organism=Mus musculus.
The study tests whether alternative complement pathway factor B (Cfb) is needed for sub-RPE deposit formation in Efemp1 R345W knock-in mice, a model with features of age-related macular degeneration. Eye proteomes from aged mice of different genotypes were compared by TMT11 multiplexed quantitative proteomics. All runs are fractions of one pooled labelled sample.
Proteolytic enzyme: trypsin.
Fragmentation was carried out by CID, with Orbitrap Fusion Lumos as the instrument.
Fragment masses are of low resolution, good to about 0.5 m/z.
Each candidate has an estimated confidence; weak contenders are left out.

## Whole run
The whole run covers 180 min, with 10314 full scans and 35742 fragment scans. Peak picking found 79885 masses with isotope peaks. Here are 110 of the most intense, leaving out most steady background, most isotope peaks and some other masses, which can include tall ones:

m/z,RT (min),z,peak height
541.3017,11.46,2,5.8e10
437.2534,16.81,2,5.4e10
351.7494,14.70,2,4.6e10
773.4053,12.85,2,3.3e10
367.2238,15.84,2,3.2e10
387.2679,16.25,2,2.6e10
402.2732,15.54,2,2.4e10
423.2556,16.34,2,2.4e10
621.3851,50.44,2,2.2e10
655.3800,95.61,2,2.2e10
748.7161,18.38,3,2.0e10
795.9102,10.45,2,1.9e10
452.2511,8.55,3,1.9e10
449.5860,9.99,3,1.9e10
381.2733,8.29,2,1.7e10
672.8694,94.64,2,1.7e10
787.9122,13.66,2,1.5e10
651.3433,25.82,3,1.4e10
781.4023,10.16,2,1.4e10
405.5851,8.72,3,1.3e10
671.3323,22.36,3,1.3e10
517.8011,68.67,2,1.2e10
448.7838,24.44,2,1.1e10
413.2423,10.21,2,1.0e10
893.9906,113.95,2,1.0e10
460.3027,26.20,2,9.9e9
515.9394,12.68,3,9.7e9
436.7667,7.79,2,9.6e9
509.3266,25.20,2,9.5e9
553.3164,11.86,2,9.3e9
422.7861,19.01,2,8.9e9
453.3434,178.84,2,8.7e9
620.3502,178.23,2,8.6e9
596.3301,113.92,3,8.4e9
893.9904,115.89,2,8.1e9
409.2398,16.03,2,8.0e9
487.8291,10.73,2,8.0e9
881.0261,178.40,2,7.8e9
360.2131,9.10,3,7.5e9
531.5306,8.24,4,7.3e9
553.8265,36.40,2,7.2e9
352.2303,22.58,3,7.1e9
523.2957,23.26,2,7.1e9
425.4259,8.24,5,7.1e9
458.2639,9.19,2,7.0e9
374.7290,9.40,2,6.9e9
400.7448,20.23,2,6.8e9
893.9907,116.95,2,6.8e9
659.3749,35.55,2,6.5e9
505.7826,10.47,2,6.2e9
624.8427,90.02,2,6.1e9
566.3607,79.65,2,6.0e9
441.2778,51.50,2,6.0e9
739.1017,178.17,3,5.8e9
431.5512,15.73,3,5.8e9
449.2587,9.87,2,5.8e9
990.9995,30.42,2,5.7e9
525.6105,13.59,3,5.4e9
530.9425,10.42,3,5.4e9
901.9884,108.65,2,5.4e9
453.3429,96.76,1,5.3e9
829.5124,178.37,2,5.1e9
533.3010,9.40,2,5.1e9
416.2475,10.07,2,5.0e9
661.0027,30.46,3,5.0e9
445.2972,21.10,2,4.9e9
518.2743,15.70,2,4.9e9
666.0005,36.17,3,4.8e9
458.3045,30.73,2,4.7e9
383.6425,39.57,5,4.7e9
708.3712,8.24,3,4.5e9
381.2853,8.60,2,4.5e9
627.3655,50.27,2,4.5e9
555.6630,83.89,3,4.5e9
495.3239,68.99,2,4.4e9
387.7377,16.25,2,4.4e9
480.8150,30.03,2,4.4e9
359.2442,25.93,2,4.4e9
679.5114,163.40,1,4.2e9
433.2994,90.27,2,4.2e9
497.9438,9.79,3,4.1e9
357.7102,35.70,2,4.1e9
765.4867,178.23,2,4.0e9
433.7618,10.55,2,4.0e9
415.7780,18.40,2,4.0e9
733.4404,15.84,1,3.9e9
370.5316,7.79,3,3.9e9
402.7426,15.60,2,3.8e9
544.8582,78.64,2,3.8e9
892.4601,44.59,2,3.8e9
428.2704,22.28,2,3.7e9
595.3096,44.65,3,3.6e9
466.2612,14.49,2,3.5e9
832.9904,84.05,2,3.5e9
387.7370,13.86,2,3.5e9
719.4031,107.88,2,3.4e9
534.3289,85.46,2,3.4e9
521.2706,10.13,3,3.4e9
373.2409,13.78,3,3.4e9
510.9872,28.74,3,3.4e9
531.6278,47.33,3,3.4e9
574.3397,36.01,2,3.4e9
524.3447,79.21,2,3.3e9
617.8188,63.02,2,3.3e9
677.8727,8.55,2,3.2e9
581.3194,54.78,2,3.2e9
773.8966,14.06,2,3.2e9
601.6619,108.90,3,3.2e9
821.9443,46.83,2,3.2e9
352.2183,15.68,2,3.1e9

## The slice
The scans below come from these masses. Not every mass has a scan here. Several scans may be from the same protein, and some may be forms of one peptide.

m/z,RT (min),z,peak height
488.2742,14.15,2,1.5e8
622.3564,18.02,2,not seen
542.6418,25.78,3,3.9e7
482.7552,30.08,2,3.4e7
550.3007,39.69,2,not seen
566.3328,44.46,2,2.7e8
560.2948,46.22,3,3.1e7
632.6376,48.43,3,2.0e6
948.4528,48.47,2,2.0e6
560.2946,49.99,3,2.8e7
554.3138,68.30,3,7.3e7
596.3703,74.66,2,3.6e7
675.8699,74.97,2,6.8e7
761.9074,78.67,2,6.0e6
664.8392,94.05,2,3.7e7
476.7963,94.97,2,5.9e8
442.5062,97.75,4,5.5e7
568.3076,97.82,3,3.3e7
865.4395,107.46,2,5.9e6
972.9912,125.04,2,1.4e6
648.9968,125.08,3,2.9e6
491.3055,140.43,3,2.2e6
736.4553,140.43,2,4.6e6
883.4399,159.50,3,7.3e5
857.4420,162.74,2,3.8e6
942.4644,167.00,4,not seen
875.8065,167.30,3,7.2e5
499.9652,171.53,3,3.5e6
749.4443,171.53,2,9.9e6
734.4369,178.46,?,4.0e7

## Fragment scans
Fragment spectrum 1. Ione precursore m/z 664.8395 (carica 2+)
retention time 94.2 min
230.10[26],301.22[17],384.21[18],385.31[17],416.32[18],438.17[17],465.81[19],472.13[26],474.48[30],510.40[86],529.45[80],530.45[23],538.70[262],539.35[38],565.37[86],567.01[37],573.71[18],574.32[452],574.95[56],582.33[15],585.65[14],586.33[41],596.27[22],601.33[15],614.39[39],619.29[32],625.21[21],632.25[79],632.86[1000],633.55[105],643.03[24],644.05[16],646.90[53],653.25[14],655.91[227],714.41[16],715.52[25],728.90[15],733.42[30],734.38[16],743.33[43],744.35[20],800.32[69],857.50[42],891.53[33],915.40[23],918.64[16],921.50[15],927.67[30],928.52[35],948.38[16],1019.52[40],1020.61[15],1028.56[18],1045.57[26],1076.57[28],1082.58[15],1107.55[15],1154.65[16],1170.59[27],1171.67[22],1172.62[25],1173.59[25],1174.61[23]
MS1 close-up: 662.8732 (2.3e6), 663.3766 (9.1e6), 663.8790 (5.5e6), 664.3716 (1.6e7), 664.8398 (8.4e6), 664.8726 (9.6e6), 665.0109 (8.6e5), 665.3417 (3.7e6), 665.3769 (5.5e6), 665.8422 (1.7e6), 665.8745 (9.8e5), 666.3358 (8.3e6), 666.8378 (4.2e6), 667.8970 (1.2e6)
Possible sequences:
1) (+229.16)-SVIGM(+15.99)GTGAGAY (prob. 90%)
Protein: Protein NDRG1 (Ndrg1, Q62433)
What each peak is: [(655.91, "prec-H2O(2+)"), (529.45, "b(3)"), (800.32, "y(9)"), (743.33, "y(8)"), (586.33, "b(4)"), (1019.52, "b(9)"), (539.35, "y(6)"), (891.53, "b(7)"), (733.42, "b(5)"), (1076.57, "b(10)"), (715.52, "b(5)-H2O"), (530.45, "b(3) isotope"), (596.27, "y(7)"), (744.35, "y(8) isotope"), (438.17, "y(5)"), (734.38, "b(5) isotope"), (1020.61, "b(9) isotope")]

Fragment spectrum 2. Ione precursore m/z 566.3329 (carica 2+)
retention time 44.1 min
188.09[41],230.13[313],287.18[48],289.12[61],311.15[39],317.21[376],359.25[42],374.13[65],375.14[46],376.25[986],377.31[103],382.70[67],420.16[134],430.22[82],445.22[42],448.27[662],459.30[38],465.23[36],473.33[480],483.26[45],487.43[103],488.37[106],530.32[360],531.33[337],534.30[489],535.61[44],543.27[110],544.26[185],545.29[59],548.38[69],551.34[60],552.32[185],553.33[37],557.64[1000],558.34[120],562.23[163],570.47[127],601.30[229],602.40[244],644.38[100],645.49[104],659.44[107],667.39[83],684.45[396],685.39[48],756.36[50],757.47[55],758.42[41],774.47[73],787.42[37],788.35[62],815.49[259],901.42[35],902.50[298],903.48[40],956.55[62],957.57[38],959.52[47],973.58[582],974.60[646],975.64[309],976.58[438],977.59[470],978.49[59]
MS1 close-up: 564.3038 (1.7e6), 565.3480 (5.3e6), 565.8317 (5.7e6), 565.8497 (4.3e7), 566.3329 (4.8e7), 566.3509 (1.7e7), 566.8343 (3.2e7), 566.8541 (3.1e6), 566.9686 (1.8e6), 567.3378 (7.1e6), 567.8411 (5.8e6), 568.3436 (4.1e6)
Possible sequences:
1) (+229.16)-M(+15.99)AGGPPK(+229.16) (prob. 85%)
2) (+229.16)-MSPGGPK(+229.16) (prob. 10%)
The fragments do not clearly separate these candidates.
Protein: Sorting nexin-30 (Snx30, Q8CE50)
What each peak is (top candidate): [(557.64, "prec-H2O(2+)"), (376.25, "y(1)"), (448.27, "b(2)"), (473.33, "y(2)"), (684.45, "y(5)"), (552.32, "y(3)-H2O"), (544.26, "b(4)-H2O"), (562.23, "b(4)"), (420.16, "a(2)"), (570.47, "y(3)"), (659.44, "b(5)"), (667.39, "y(5)-NH3"), (430.22, "b(2)-H2O"), (545.29, "b(4)-H2O isotope"), (756.36, "b(6)"), (685.39, "y(5) isotope"), (359.25, "y(1)-NH3")]

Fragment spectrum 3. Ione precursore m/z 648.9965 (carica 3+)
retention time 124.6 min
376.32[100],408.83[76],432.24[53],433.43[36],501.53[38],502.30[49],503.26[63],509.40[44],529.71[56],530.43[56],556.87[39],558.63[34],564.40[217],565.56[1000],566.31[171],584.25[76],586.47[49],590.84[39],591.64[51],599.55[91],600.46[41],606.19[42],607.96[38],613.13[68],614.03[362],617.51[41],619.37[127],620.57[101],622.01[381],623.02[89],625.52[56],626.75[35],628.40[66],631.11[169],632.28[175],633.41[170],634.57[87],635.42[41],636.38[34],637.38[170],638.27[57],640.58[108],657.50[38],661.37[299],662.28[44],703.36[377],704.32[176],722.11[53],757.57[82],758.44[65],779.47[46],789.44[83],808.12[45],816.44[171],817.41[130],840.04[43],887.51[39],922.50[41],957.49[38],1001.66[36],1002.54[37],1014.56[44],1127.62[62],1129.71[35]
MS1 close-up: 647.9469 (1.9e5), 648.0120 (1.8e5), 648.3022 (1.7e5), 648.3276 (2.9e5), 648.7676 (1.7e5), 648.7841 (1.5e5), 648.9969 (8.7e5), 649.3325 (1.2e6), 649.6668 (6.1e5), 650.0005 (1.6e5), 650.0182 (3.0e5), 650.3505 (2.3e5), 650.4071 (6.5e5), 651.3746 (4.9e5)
Possible sequences:
1) (+229.16)-QC(+57.02)ANLQNAIAEAEQR (prob. 99%)
Protein: Keratin, type II cytoskeletal 5 (Krt5, Q922U2) (or a close relative)
What each peak is: [(565.56, "y(10)(2+) or b(8)(2+)"), (622.01, "y(11)(2+) or b(9)(2+)"), (703.36, "y(6) or b(4)"), (632.28, "y(5)"), (816.44, "y(7) or b(5)"), (757.57, "b(12)(2+)"), (503.26, "y(4)"), (432.24, "y(3)"), (887.51, "y(8)"), (657.50, "b(10)(2+)"), (1001.66, "y(9)")]

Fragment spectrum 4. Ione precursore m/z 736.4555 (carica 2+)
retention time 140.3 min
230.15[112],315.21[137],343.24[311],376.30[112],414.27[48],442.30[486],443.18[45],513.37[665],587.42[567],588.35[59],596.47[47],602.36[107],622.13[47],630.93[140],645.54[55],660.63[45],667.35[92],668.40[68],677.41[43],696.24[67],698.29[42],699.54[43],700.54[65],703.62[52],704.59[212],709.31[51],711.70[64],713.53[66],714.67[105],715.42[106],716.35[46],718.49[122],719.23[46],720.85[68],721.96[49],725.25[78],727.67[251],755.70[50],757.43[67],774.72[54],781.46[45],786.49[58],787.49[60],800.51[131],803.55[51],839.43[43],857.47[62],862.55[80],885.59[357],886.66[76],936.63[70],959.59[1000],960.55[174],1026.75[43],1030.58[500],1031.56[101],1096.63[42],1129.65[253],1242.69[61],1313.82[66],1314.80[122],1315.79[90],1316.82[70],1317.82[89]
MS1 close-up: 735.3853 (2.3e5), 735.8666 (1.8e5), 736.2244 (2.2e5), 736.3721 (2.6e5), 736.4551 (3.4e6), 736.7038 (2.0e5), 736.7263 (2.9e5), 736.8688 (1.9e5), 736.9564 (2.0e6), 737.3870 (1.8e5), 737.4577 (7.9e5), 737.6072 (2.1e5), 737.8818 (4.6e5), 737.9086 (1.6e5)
Possible sequences:
1) (+229.16)-LVAPFQPNK(+229.16) (prob. 99%)
Protein: Protein FAM83A (Fam83a, Q8K2P2)
What each peak is: [(959.59, "y(6)"), (513.37, "b(3)"), (587.42, "y(3)"), (1030.58, "y(7)"), (442.30, "b(2)"), (885.59, "b(6)"), (343.24, "b(1)"), (1129.65, "y(8)"), (727.67, "prec-H2O(2+)"), (960.55, "y(6) isotope"), (315.21, "a(1)"), (376.30, "y(1)"), (715.42, "y(4)"), (1031.56, "y(7) isotope"), (862.55, "y(5)"), (886.66, "b(6) isotope"), (757.43, "b(5)"), (588.35, "y(3) isotope"), (414.27, "a(2)"), (716.35, "y(4) isotope"), (443.18, "b(2) isotope"), (1096.63, "b(8)")]

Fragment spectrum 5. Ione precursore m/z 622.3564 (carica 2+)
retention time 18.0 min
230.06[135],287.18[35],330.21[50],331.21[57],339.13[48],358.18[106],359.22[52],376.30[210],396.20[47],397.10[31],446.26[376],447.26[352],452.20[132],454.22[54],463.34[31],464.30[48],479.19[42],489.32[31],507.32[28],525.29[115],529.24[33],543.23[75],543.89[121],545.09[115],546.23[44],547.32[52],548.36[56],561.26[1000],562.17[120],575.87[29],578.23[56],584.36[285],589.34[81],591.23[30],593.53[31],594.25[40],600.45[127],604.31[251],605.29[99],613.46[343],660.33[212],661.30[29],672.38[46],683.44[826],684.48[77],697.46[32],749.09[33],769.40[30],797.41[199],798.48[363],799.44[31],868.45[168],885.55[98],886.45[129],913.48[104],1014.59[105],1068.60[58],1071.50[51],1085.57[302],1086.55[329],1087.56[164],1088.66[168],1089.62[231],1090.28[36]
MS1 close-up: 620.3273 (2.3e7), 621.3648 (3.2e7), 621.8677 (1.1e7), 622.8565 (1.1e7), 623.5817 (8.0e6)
Possible sequences:
1) (+229.16)-TDDVHAK(+229.16) (prob. 99%)
Protein: ATP-dependent RNA helicase DDX1 (Ddx1, Q91VR5)
What each peak is: [(561.26, "b(3)"), (683.44, "y(4)"), (446.26, "b(2)"), (798.48, "y(5)"), (613.46, "prec-H2O(2+)"), (584.36, "y(3)"), (660.33, "b(4)"), (376.30, "y(1)"), (797.41, "b(5)"), (868.45, "b(6)"), (562.17, "b(3) isotope"), (358.18, "y(1)-H2O"), (913.48, "y(6)"), (684.48, "y(4) isotope"), (543.23, "b(3)-H2O"), (331.21, "b(1)"), (799.44, "y(5) isotope"), (769.40, "a(5)"), (661.30, "b(4) isotope")]

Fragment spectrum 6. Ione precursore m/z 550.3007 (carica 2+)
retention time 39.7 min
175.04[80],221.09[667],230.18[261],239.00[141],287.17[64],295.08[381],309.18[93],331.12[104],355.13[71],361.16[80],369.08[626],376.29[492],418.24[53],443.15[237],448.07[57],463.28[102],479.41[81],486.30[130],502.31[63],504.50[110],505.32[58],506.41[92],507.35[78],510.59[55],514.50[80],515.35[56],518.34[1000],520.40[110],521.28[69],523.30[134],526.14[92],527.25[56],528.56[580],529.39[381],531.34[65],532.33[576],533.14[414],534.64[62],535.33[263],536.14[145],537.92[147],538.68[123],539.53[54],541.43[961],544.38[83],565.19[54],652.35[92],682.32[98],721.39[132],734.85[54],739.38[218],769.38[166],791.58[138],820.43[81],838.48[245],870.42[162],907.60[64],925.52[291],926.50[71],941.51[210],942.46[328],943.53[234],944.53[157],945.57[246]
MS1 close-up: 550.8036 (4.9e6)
Possible sequences:
1) (+229.16)-TSFSSVSR (prob. 99%)
Protein: Keratin, type II cytoskeletal 5 (Krt5, Q922U2) (or a close relative)
What each peak is: [(541.43, "prec-H2O(2+)"), (925.52, "b(7)"), (535.33, "y(5)"), (838.48, "b(6)"), (739.38, "b(5)"), (769.38, "y(7)"), (721.39, "b(5)-H2O"), (331.12, "b(1)"), (682.32, "y(6)"), (652.35, "b(4)"), (820.43, "b(6)-H2O"), (175.04, "y(1)"), (361.16, "y(3)"), (926.50, "b(7) isotope"), (907.60, "b(7)-H2O"), (565.19, "b(3)"), (418.24, "b(2)")]

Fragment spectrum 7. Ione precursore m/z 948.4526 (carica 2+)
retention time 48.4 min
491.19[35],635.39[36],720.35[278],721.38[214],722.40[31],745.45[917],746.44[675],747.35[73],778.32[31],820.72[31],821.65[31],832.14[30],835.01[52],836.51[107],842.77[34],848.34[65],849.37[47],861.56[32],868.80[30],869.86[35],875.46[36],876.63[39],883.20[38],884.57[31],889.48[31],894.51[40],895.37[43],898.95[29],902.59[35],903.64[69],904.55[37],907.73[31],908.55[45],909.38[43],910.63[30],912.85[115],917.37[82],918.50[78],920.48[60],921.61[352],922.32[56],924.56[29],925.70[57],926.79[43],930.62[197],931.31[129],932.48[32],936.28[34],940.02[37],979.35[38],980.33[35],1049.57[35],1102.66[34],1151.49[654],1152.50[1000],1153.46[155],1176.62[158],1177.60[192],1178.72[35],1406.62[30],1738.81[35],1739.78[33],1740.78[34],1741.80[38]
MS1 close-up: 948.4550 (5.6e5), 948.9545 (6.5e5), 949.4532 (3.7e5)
Possible sequences:
1) (+229.16)-C(+57.02)TGGDGAMGDPGSAGK(+229.16) (prob. 90%)
Protein: Collagen alpha-6(VI) chain (Col6a6, Q8C6K9)
What each peak is: [(745.45, "y(6)"), (1151.49, "b(10)"), (720.35, "b(5)"), (1176.62, "y(11)"), (917.37, "y(8)"), (848.34, "b(7)"), (979.35, "b(8)"), (491.19, "b(2)")]

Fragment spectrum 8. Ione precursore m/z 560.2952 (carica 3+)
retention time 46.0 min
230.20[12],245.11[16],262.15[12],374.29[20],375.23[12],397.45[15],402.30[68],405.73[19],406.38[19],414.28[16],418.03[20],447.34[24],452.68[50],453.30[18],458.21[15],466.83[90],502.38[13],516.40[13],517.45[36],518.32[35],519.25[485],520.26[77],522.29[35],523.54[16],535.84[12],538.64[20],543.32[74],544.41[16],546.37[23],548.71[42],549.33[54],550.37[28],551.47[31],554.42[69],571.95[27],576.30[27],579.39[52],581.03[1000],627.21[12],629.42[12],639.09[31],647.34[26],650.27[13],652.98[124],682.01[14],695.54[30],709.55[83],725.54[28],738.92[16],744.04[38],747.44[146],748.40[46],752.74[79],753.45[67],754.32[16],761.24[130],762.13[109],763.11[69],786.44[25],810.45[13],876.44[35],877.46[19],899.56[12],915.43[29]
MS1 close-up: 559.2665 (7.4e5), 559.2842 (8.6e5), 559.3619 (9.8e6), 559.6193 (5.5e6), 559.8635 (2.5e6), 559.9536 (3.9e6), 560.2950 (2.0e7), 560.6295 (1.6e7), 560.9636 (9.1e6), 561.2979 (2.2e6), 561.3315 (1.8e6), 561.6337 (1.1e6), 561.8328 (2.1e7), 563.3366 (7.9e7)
Possible sequences:
1) (+229.16)-SSDGAREPQFISR (prob. 99%)
Protein: Vitronectin (Vtn, P29788)
What each peak is: [(581.03, "y(10)(2+)"), (519.25, "b(3)"), (747.44, "y(6)"), (652.98, "b(10)(2+)"), (466.83, "b(7)(2+)"), (709.55, "b(11)(2+)"), (520.26, "b(3) isotope"), (402.30, "b(6)(2+)"), (579.39, "b(9)(2+)"), (748.40, "y(6) isotope"), (522.29, "y(4)"), (876.44, "y(7)"), (576.30, "b(4)"), (647.34, "b(5)"), (877.46, "y(7) isotope")]

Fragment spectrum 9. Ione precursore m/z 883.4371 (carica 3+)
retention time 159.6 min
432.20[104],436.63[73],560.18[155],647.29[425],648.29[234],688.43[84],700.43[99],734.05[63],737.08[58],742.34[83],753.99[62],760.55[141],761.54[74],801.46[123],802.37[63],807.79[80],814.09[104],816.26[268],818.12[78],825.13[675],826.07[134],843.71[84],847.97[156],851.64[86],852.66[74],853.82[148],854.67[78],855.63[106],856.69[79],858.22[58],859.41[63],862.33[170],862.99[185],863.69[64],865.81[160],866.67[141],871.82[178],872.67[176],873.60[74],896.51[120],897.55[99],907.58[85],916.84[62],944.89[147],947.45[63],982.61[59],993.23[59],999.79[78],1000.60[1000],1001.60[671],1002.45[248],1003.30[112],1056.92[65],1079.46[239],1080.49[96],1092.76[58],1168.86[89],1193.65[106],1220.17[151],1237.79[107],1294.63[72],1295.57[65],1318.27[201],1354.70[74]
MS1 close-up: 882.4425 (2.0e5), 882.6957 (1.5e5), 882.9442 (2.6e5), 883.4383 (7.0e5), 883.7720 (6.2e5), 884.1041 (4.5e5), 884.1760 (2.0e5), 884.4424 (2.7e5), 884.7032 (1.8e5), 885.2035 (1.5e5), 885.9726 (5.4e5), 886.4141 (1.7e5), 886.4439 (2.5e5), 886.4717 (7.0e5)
Possible sequences:
1) (+229.16)-LTEDLAQPADATNGDFLSQQER (prob. 99%)
Protein: TBC1 domain family member 2A (Tbc1d2, B1AVH7)
What each peak is: [(1000.60, "b(7)"), (825.13, "y(15)(2+)"), (647.29, "y(5)"), (1079.46, "y(9)"), (648.29, "y(5) isotope"), (871.82, "b(15)(2+)"), (560.18, "y(4)"), (944.89, "b(16)(2+)"), (760.55, "y(6)"), (801.46, "b(5)"), (1237.79, "b(21)(2+)"), (1193.65, "y(10)"), (814.09, "b(14)(2+)"), (432.20, "y(3)"), (1080.49, "y(9) isotope"), (907.58, "y(7)"), (688.43, "b(4)"), (742.34, "y(6)-H2O"), (1354.70, "b(11)"), (761.54, "y(6) isotope"), (1294.63, "y(11)"), (1295.57, "y(11) isotope"), (802.37, "b(5) isotope"), (982.61, "b(7)-H2O")]

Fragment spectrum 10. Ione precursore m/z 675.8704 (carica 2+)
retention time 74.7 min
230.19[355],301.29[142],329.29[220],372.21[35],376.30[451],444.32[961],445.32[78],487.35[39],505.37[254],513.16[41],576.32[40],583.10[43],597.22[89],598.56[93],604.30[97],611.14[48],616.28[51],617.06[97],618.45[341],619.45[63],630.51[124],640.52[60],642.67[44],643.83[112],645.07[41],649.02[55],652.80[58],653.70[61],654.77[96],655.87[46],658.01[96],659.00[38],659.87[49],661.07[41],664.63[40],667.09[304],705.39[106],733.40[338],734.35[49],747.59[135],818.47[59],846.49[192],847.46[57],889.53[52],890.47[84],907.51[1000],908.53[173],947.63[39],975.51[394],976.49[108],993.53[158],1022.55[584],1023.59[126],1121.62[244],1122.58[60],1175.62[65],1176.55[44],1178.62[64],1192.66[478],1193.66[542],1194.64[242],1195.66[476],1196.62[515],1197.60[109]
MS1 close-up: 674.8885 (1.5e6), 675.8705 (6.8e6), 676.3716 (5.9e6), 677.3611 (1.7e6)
Possible sequences:
1) (+229.16)-VDC(+57.02)EIEK(+229.16) (prob. 99%)
Protein: Collagen alpha-6(VI) chain (Col6a6, Q8C6K9)
What each peak is: [(907.51, "y(5)"), (444.32, "b(2)"), (1022.55, "y(6)"), (376.30, "y(1)"), (975.51, "b(6)"), (618.45, "y(3)"), (733.40, "b(4)"), (667.09, "prec-H2O(2+)"), (505.37, "y(2)"), (329.29, "b(1)"), (846.49, "b(5)"), (908.53, "y(5) isotope"), (301.29, "a(1)"), (747.59, "y(4)"), (1023.59, "y(6) isotope"), (976.49, "b(6) isotope"), (705.39, "a(4)"), (604.30, "b(3)"), (890.47, "y(5)-NH3"), (445.32, "b(2) isotope"), (619.45, "y(3) isotope"), (818.47, "a(5)"), (847.46, "b(5) isotope"), (889.53, "y(5)-H2O"), (734.35, "b(4) isotope"), (576.32, "a(3)"), (487.35, "y(2)-H2O")]

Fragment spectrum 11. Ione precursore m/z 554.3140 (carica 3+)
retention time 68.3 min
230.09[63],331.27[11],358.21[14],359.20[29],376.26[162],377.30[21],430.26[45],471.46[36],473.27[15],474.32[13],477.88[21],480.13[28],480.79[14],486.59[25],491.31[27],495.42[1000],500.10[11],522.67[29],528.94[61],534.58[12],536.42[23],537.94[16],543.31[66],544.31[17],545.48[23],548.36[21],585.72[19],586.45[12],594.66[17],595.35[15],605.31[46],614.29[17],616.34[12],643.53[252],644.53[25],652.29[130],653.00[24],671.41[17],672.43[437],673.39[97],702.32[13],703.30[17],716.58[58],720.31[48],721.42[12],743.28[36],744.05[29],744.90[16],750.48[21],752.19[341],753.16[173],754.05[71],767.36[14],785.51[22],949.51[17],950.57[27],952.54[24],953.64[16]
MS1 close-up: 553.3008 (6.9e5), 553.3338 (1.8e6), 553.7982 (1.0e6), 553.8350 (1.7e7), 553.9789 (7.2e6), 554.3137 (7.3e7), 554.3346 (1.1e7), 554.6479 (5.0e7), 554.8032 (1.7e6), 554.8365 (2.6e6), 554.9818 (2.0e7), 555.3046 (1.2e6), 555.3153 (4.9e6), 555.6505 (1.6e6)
Possible sequences:
1) (+229.16)-EALELRDNDK(+229.16) (prob. 99%)
Protein: Alpha-enolase (Eno1, P17182)
What each peak is: [(495.42, "y(6)(2+)"), (672.43, "b(4)"), (643.53, "b(9)(2+)"), (376.26, "y(1)"), (652.29, "y(9)(2+)"), (673.39, "b(4) isotope"), (543.31, "b(3)"), (528.94, "b(7)(2+)"), (720.31, "y(4)"), (605.31, "y(3)"), (430.26, "b(2)"), (471.46, "b(6)(2+)"), (491.31, "y(2)"), (785.51, "b(5)"), (377.30, "y(1) isotope"), (544.31, "b(3) isotope"), (721.42, "y(4) isotope")]

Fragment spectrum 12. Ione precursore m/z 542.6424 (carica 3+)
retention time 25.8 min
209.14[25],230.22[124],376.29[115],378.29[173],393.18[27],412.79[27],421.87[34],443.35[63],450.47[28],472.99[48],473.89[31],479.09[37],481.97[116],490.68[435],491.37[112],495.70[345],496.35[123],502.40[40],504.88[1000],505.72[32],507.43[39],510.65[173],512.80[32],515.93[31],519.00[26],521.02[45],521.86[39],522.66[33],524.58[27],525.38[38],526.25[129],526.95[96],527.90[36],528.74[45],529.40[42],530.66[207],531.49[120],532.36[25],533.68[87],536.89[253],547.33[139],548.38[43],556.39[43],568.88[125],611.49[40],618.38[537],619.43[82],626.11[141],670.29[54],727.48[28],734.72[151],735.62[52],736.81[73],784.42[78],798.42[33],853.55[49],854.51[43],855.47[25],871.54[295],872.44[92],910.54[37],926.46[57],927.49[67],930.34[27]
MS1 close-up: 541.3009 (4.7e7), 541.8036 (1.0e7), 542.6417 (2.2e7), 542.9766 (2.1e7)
Possible sequences:
1) (+229.16)-NVINGGSHAGNK(+229.16) (prob. 99%)
Protein: Alpha-enolase (Eno1, P17182) (or a close relative)
What each peak is: [(504.88, "b(8)(2+)"), (618.38, "y(4)"), (495.70, "b(8)-H2O(2+)"), (871.54, "b(7)"), (536.89, "prec-H2O(3+)"), (378.29, "y(5)(2+)"), (626.11, "b(11)(2+)"), (547.33, "y(3)"), (568.88, "b(10)(2+)"), (376.29, "y(1)"), (526.95, "y(9)-H2O(2+)"), (872.44, "b(7) isotope"), (619.43, "y(4) isotope"), (784.42, "b(6)"), (443.35, "b(2)"), (548.38, "y(3) isotope"), (556.39, "b(3)"), (421.87, "y(6)(2+)"), (727.48, "b(5)")]

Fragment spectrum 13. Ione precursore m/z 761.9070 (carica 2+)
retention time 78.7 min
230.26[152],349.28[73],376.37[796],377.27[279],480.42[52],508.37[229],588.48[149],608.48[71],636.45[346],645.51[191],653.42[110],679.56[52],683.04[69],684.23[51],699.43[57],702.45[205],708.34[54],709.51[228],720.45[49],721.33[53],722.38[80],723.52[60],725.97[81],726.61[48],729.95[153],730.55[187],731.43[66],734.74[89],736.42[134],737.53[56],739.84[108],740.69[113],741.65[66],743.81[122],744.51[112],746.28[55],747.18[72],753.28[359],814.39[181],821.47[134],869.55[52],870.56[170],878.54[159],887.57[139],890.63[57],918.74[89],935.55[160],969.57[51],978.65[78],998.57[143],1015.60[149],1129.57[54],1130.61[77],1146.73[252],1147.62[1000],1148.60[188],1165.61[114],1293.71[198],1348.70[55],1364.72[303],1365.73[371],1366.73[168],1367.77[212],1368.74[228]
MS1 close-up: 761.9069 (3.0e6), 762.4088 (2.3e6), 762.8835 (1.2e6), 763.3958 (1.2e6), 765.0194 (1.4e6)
Possible sequences:
1) (+229.16)-FMQQGGGPDK(+229.16) (prob. 99%)
Protein: ATP-dependent RNA helicase DDX1 (Ddx1, Q91VR5)
What each peak is: [(1147.62, "b(9)"), (376.37, "y(1)"), (753.28, "prec-H2O(2+)"), (636.45, "b(3)"), (1146.73, "y(9)"), (508.37, "b(2)"), (702.45, "y(5)"), (645.51, "y(4)"), (1148.60, "b(9) isotope"), (870.56, "y(7)-NH3"), (935.55, "b(7)"), (878.54, "b(6)"), (588.48, "y(3)"), (1015.60, "y(8)"), (998.57, "y(8)-NH3"), (887.57, "y(7)"), (821.47, "b(5)"), (736.42, "a(4)"), (1130.61, "b(9)-NH3"), (349.28, "a(1)"), (608.48, "a(3)"), (869.55, "y(7)-H2O"), (480.42, "a(2)")]

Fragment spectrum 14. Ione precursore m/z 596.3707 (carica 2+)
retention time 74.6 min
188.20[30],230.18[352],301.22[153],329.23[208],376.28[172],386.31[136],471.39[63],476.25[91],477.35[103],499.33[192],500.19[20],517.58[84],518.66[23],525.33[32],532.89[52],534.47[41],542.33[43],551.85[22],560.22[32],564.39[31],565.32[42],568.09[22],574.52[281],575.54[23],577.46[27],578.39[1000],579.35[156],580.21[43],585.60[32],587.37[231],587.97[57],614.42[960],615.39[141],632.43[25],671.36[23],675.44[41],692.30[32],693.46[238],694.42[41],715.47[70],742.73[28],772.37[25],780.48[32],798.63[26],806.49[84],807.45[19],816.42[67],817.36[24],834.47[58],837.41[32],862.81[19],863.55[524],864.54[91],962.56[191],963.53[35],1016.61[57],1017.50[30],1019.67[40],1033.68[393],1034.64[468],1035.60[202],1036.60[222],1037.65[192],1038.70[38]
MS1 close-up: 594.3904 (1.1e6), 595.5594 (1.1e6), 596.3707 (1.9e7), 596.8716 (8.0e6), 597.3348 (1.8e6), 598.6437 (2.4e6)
Possible sequences:
1) (+229.16)-VGLDTTK(+229.16) (prob. 99%)
Protein: Hydroxyacyl-coenzyme A dehydrogenase, mitochondrial (Hadh, Q61425)
What each peak is: [(578.39, "y(3)"), (614.42, "b(4)"), (863.55, "y(6)"), (693.46, "y(4)"), (587.37, "prec-H2O(2+)"), (329.23, "b(1)"), (499.33, "b(3)"), (376.28, "y(1)"), (579.35, "y(3) isotope"), (301.22, "a(1)"), (615.39, "b(4) isotope"), (386.31, "b(2)"), (477.35, "y(2)"), (864.54, "y(6) isotope"), (806.49, "y(5)"), (715.47, "b(5)"), (816.42, "b(6)"), (471.39, "a(3)"), (694.42, "y(4) isotope"), (675.44, "y(4)-H2O"), (798.63, "b(6)-H2O"), (817.36, "b(6) isotope"), (500.19, "b(3) isotope"), (807.45, "y(5) isotope")]

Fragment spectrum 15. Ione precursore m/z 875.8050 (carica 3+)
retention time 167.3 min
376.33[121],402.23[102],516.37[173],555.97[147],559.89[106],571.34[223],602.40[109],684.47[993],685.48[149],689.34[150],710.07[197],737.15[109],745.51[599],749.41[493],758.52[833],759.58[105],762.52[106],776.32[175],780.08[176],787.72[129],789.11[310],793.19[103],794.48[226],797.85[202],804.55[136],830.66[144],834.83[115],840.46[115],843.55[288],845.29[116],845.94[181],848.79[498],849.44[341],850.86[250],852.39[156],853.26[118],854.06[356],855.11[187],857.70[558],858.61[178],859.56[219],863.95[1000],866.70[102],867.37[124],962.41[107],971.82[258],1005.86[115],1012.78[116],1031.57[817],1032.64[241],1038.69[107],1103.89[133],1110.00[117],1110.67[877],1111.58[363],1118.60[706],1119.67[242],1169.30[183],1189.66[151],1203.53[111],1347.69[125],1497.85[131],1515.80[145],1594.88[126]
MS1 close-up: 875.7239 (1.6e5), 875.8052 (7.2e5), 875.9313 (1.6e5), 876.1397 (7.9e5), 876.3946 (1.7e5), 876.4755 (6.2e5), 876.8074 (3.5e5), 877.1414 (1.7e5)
Possible sequences:
1) (+229.16)-DLILPNGGTPAGTASPASSSSLLNR (prob. 99%)
Protein: Sorting nexin-30 (Snx30, Q8CE50)
What each peak is: [(684.47, "b(4)"), (1110.67, "b(9)"), (758.52, "y(16)(2+)"), (1031.57, "y(10)"), (1118.60, "y(11)"), (745.51, "b(14)-H2O(2+)"), (749.41, "y(16)-H2O(2+)"), (1111.58, "b(9) isotope"), (789.11, "b(15)-H2O(2+)"), (971.82, "y(21)(2+)"), (1119.67, "y(11) isotope"), (1032.64, "y(10) isotope"), (571.34, "b(3)"), (797.85, "b(15)(2+)"), (710.07, "y(15)(2+) or b(13)-H2O(2+)"), (1169.30, "b(23)(2+)"), (776.32, "y(7)"), (516.37, "y(10)(2+)"), (1189.66, "y(12)"), (689.34, "y(6)"), (685.48, "b(4) isotope"), (555.97, "b(9)(2+)"), (1515.80, "y(16)"), (1594.88, "b(15)"), (1347.69, "y(14)"), (1012.78, "b(20)(2+)"), (602.40, "y(5)"), (559.89, "y(11)(2+)"), (402.23, "y(3)")]

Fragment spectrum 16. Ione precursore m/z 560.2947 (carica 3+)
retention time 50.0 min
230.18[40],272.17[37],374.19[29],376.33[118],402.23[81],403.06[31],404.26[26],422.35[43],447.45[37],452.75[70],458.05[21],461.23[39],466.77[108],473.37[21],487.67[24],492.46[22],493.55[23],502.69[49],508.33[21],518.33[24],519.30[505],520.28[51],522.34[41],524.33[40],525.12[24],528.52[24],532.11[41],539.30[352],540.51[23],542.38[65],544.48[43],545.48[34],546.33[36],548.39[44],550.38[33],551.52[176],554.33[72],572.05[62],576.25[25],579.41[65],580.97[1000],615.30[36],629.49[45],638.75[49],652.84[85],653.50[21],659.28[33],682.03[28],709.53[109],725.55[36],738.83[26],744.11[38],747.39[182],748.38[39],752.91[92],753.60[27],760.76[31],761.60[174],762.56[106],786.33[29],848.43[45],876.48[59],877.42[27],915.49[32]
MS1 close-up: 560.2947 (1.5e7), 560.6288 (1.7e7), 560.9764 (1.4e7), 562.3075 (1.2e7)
Same precursor as scan 8, but 4 min later. Shared peaks include scan 8's b(6)(2+), b(7)(2+), b(10)(2+), b(11)(2+), y(4), y(6), y(7) and y(10)(2+).
Possible sequences:
1) (+229.16)-SSDGAREPQFISR (prob. 99%)
Protein: Vitronectin (Vtn, P29788)
What each peak is: [(580.97, "y(10)(2+)"), (519.30, "b(3)"), (747.39, "y(6)"), (376.33, "a(2)"), (709.53, "b(11)(2+)"), (466.77, "b(7)(2+)"), (752.91, "b(12)(2+)"), (652.84, "b(10)(2+)"), (402.23, "b(6)(2+)"), (876.48, "y(7)"), (520.28, "b(3) isotope"), (522.34, "y(4)"), (748.38, "y(6) isotope"), (877.42, "y(7) isotope"), (576.25, "b(4)")]

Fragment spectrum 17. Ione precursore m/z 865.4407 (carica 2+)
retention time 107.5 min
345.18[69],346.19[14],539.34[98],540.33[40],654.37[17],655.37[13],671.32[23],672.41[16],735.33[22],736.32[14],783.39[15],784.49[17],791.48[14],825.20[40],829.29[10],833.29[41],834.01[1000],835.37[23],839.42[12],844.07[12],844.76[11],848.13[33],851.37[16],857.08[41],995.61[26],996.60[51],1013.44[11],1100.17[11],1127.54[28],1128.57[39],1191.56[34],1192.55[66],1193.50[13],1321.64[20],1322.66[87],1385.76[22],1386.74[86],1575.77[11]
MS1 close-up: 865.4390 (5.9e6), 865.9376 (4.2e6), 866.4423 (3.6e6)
Possible sequences:
1) (+229.16)-N(+0.98)M(+15.99)QDLVEDYK(+229.16) (prob. 70%)
Protein: Keratin, type II cytoskeletal 5 (Krt5, Q922U2) (or a close relative), if the peptide is right
What each peak is: [(539.34, "y(2)"), (345.18, "b(1)"), (540.33, "y(2) isotope"), (1191.56, "b(8)"), (995.61, "y(6)"), (735.33, "b(4)"), (1385.76, "y(9)"), (654.37, "y(3)"), (783.39, "y(4)")]

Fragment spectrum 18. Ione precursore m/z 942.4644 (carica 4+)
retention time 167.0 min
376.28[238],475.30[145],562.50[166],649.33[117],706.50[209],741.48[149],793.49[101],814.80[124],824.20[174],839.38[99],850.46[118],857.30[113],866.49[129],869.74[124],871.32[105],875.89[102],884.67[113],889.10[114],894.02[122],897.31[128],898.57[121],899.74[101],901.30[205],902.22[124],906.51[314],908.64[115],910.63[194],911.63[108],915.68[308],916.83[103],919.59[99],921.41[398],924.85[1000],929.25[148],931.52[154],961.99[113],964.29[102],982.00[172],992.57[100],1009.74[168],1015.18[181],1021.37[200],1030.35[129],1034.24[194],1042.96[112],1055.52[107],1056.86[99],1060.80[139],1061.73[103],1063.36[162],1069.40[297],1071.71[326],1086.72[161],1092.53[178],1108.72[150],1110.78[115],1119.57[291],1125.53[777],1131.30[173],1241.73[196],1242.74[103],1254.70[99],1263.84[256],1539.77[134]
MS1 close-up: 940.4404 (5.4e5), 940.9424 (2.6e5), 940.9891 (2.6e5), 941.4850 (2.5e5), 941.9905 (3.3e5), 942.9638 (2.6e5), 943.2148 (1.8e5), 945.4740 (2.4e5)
Possible sequences:
1) (+229.16)-GGGGLGLGSGLSVGGSGFSAGSSQGGM(+15.99)SFGSGGGSGSSVK(+229.16) (prob. 90%)
Protein: Keratin, type II cytoskeletal 5 (Krt5, Q922U2) (or a close relative)
What each peak is: [(1125.53, "y(23)-H2O(2+)"), (1263.84, "y(27)(2+)"), (376.28, "y(1)"), (706.50, "y(5)"), (1241.73, "b(13)"), (982.00, "y(20)(2+)"), (562.50, "y(3)"), (931.52, "b(21)(2+)"), (1108.72, "y(11)"), (741.48, "b(7)"), (475.30, "y(2)"), (866.49, "y(17)(2+)"), (894.02, "b(20)-H2O(2+)"), (850.46, "y(7)"), (649.33, "y(4)"), (1055.52, "b(11)"), (1242.74, "b(13) isotope"), (793.49, "y(6)")]

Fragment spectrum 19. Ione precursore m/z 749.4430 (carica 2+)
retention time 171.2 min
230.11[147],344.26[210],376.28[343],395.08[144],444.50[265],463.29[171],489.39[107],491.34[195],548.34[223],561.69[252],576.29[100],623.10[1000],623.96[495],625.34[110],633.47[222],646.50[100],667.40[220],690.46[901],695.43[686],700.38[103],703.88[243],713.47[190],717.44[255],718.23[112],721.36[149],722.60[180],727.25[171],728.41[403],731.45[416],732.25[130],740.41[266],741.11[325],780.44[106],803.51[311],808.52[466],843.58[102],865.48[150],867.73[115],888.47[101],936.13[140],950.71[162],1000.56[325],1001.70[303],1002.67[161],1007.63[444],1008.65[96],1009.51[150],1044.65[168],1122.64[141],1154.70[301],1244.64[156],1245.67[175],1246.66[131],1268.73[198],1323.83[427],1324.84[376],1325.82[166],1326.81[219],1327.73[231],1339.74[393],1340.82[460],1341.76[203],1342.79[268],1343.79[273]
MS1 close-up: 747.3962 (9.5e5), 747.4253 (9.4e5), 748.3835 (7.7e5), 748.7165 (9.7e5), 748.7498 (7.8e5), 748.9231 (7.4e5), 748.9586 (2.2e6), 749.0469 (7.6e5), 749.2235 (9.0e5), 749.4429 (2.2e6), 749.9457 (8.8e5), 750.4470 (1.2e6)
Possible sequences:
1) (+229.16)-NFGFIGGSLK(+229.16) (prob. 99%)
Protein: Collagen alpha-6(VI) chain (Col6a6, Q8C6K9) (or a close relative)
What each peak is: [(690.46, "y(5)"), (695.43, "b(4)"), (808.52, "b(5)"), (1007.63, "y(8)"), (376.28, "y(1)"), (803.51, "y(6)"), (1154.70, "y(9)"), (740.41, "prec-H2O(2+)"), (548.34, "b(3)"), (633.47, "y(4)"), (667.40, "a(4)"), (344.26, "b(1)"), (491.34, "b(2)"), (463.29, "a(2)"), (950.71, "y(7)"), (1009.51, "b(8)"), (865.48, "b(6)"), (1122.64, "b(9)"), (489.39, "y(2)"), (780.44, "a(5)"), (576.29, "y(3)"), (1008.65, "y(8) isotope")]

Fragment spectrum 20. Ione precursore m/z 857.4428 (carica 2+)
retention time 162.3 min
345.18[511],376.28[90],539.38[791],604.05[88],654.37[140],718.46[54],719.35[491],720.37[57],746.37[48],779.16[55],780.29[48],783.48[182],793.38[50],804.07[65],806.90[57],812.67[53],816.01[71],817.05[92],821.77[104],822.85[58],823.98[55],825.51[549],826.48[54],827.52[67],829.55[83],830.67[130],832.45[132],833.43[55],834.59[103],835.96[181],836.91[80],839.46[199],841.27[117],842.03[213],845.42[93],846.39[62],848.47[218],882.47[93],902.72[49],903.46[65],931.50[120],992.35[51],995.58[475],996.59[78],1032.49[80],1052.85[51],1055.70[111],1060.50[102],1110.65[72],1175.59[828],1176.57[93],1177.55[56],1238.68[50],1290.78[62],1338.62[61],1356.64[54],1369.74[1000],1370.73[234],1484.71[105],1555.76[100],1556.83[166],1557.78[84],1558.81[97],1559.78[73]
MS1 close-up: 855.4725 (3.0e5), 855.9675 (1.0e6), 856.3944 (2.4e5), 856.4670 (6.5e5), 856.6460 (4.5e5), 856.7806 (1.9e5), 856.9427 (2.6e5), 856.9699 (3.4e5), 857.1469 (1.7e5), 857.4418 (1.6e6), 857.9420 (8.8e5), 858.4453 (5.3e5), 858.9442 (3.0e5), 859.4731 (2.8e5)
Possible sequences:
1) (+229.16)-N(+0.98)MQDLVEDYK(+229.16) (prob. 98%)
Protein: Keratin, type II cytoskeletal 5 (Krt5, Q922U2) (or a close relative)
What each peak is: [(1369.74, "y(9)"), (1175.59, "b(8)"), (539.38, "y(2)"), (345.18, "b(1)"), (719.35, "b(4)"), (995.58, "y(6)"), (1370.73, "y(9) isotope"), (848.47, "prec-H2O(2+)"), (783.48, "y(4)"), (654.37, "y(3)"), (832.45, "b(5)"), (931.50, "b(6)"), (1060.50, "b(7)"), (1176.57, "b(8) isotope"), (882.47, "y(5)"), (376.28, "y(1)"), (1032.49, "a(7)"), (996.59, "y(6) isotope"), (1110.65, "y(7)"), (903.46, "a(6)"), (1338.62, "b(9)"), (720.37, "b(4) isotope"), (833.43, "b(5) isotope"), (1238.68, "y(8)")]

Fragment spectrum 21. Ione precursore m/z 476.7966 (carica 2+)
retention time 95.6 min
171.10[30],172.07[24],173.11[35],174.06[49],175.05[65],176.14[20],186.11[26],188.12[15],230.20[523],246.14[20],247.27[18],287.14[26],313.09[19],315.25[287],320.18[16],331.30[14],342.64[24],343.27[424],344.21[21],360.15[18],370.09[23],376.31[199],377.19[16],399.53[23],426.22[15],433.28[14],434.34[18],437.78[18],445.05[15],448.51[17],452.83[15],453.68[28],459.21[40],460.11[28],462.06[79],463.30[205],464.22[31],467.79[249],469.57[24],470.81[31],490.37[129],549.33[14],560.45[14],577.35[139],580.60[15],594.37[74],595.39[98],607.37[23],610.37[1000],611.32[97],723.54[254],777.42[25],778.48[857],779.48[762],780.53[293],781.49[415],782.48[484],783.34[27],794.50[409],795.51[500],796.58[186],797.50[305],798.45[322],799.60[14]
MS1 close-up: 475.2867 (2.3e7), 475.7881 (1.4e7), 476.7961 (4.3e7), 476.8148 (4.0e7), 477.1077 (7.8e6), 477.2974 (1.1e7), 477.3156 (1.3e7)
Possible sequences: no peptide assigned

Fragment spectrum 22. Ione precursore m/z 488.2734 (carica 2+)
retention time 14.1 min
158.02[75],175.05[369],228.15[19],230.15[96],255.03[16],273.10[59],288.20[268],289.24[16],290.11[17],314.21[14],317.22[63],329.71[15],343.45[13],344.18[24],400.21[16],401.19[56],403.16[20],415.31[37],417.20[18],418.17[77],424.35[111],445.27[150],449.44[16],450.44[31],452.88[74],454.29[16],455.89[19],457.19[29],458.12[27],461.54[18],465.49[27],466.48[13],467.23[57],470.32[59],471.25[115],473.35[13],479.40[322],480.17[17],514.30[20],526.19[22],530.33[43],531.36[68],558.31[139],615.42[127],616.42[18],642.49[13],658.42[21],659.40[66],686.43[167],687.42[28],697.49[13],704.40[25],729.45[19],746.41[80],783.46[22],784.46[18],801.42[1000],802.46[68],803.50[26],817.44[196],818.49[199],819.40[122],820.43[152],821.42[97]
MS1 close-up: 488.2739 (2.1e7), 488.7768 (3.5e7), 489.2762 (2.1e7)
Possible sequences:
1) (+229.16)-SQIGADR (prob. 98%)
Protein: Collagen alpha-6(VI) chain (Col6a6, Q8C6K9)
What each peak is: [(801.42, "b(6)"), (175.05, "y(1)"), (479.40, "prec-H2O(2+)"), (686.43, "b(5)"), (445.27, "b(2)"), (558.31, "b(3)"), (615.42, "b(4)"), (418.17, "y(4)"), (158.02, "y(1)-NH3"), (802.46, "b(6) isotope"), (531.36, "y(5)"), (659.40, "y(6)"), (317.22, "b(1)"), (273.10, "y(2)-NH3"), (401.19, "y(4)-NH3"), (530.33, "a(3)"), (687.42, "b(5) isotope"), (344.18, "y(3)-NH3"), (783.46, "b(6)-H2O"), (658.42, "a(5)"), (514.30, "y(5)-NH3"), (616.42, "b(4) isotope")]

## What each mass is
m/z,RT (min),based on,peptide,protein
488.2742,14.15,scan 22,(+229.16)-SQIGADR,Col6a6
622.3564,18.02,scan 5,(+229.16)-TDDVHAK(+229.16),Ddx1
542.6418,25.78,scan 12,(+229.16)-NVINGGSHAGNK(+229.16),Eno1 (or a close relative)
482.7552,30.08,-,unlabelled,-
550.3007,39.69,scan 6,(+229.16)-TSFSSVSR,Krt5 (or a close relative)
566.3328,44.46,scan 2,(+229.16)-M(+15.99)AGGPPK(+229.16),Snx30
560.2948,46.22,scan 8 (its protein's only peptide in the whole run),(+229.16)-SSDGAREPQFISR,Vtn (rests on one peptide)
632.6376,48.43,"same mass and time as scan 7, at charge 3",(+229.16)-C(+57.02)TGGDGAMGDPGSAGK(+229.16),Col6a6
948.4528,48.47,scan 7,(+229.16)-C(+57.02)TGGDGAMGDPGSAGK(+229.16),Col6a6
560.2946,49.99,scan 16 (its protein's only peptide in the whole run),(+229.16)-SSDGAREPQFISR,Vtn (rests on one peptide)
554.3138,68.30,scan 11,(+229.16)-EALELRDNDK(+229.16),Eno1
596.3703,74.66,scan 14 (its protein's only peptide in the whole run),(+229.16)-VGLDTTK(+229.16),Hadh (rests on one peptide)
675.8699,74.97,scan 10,(+229.16)-VDC(+57.02)EIEK(+229.16),Col6a6
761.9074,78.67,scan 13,(+229.16)-FMQQGGGPDK(+229.16),Ddx1
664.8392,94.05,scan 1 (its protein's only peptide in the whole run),(+229.16)-SVIGM(+15.99)GTGAGAY,Ndrg1 (rests on one peptide)
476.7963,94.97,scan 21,unlabelled,-
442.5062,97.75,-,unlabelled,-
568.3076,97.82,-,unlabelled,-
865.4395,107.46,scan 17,(+229.16)-N(+0.98)M(+15.99)QDLVEDYK(+229.16) (uncertain),"Krt5 (or a close relative), if the peptide is right"
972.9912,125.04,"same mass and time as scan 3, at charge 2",(+229.16)-QC(+57.02)ANLQNAIAEAEQR,Krt5 (or a close relative)
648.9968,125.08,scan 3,(+229.16)-QC(+57.02)ANLQNAIAEAEQR,Krt5 (or a close relative)
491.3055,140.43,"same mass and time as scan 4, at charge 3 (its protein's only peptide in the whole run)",(+229.16)-LVAPFQPNK(+229.16),Fam83a (rests on one peptide)
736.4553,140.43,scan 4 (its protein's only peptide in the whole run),(+229.16)-LVAPFQPNK(+229.16),Fam83a (rests on one peptide)
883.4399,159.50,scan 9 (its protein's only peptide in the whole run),(+229.16)-LTEDLAQPADATNGDFLSQQER,Tbc1d2 (rests on one peptide)
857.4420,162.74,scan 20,(+229.16)-N(+0.98)MQDLVEDYK(+229.16),Krt5 (or a close relative)
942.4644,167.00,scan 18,(+229.16)-GGGGLGLGSGLSVGGSGFSAGSSQGGM(+15.99)SFGSGGGSGSSVK(+229.16),Krt5 (or a close relative)
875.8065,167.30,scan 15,(+229.16)-DLILPNGGTPAGTASPASSSSLLNR,Snx30
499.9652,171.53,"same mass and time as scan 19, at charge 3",(+229.16)-NFGFIGGSLK(+229.16),Col6a6 (or a close relative)
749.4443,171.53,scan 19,(+229.16)-NFGFIGGSLK(+229.16),Col6a6 (or a close relative)
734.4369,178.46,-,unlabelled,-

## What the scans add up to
- Scans 2 and 15: 2 peptides of Sorting nexin-30 (Snx30, Q8CE50). These scans cover residues 1-7 and 53-77 of its 437 residues.
- Scans 3, 6, 18 and 20: 4 peptides of Keratin, type II cytoskeletal 5 (Krt5, Q922U2). These scans cover residues 30-37, 240-249, 400-414 and 527-566 of its 580 residues. Scan 17 may belong here too.
- Scans 5 and 13: 2 peptides of ATP-dependent RNA helicase DDX1 (Ddx1, Q91VR5). These scans cover residues 466-472 and 526-535 of its 740 residues.
- Scans 7, 10, 19 and 22: 4 peptides of Collagen alpha-6(VI) chain (Col6a6, Q8C6K9). These scans cover residues 96-105, 651-657, 991-997 and 1389-1404 of its 2265 residues. 1 of the peptides could also come from a close relative.
- Scans 11 and 12: 2 peptides of Alpha-enolase (Eno1, P17182). These scans cover residues 45-54 and 151-162 of its 434 residues. 1 of the peptides could also come from a close relative.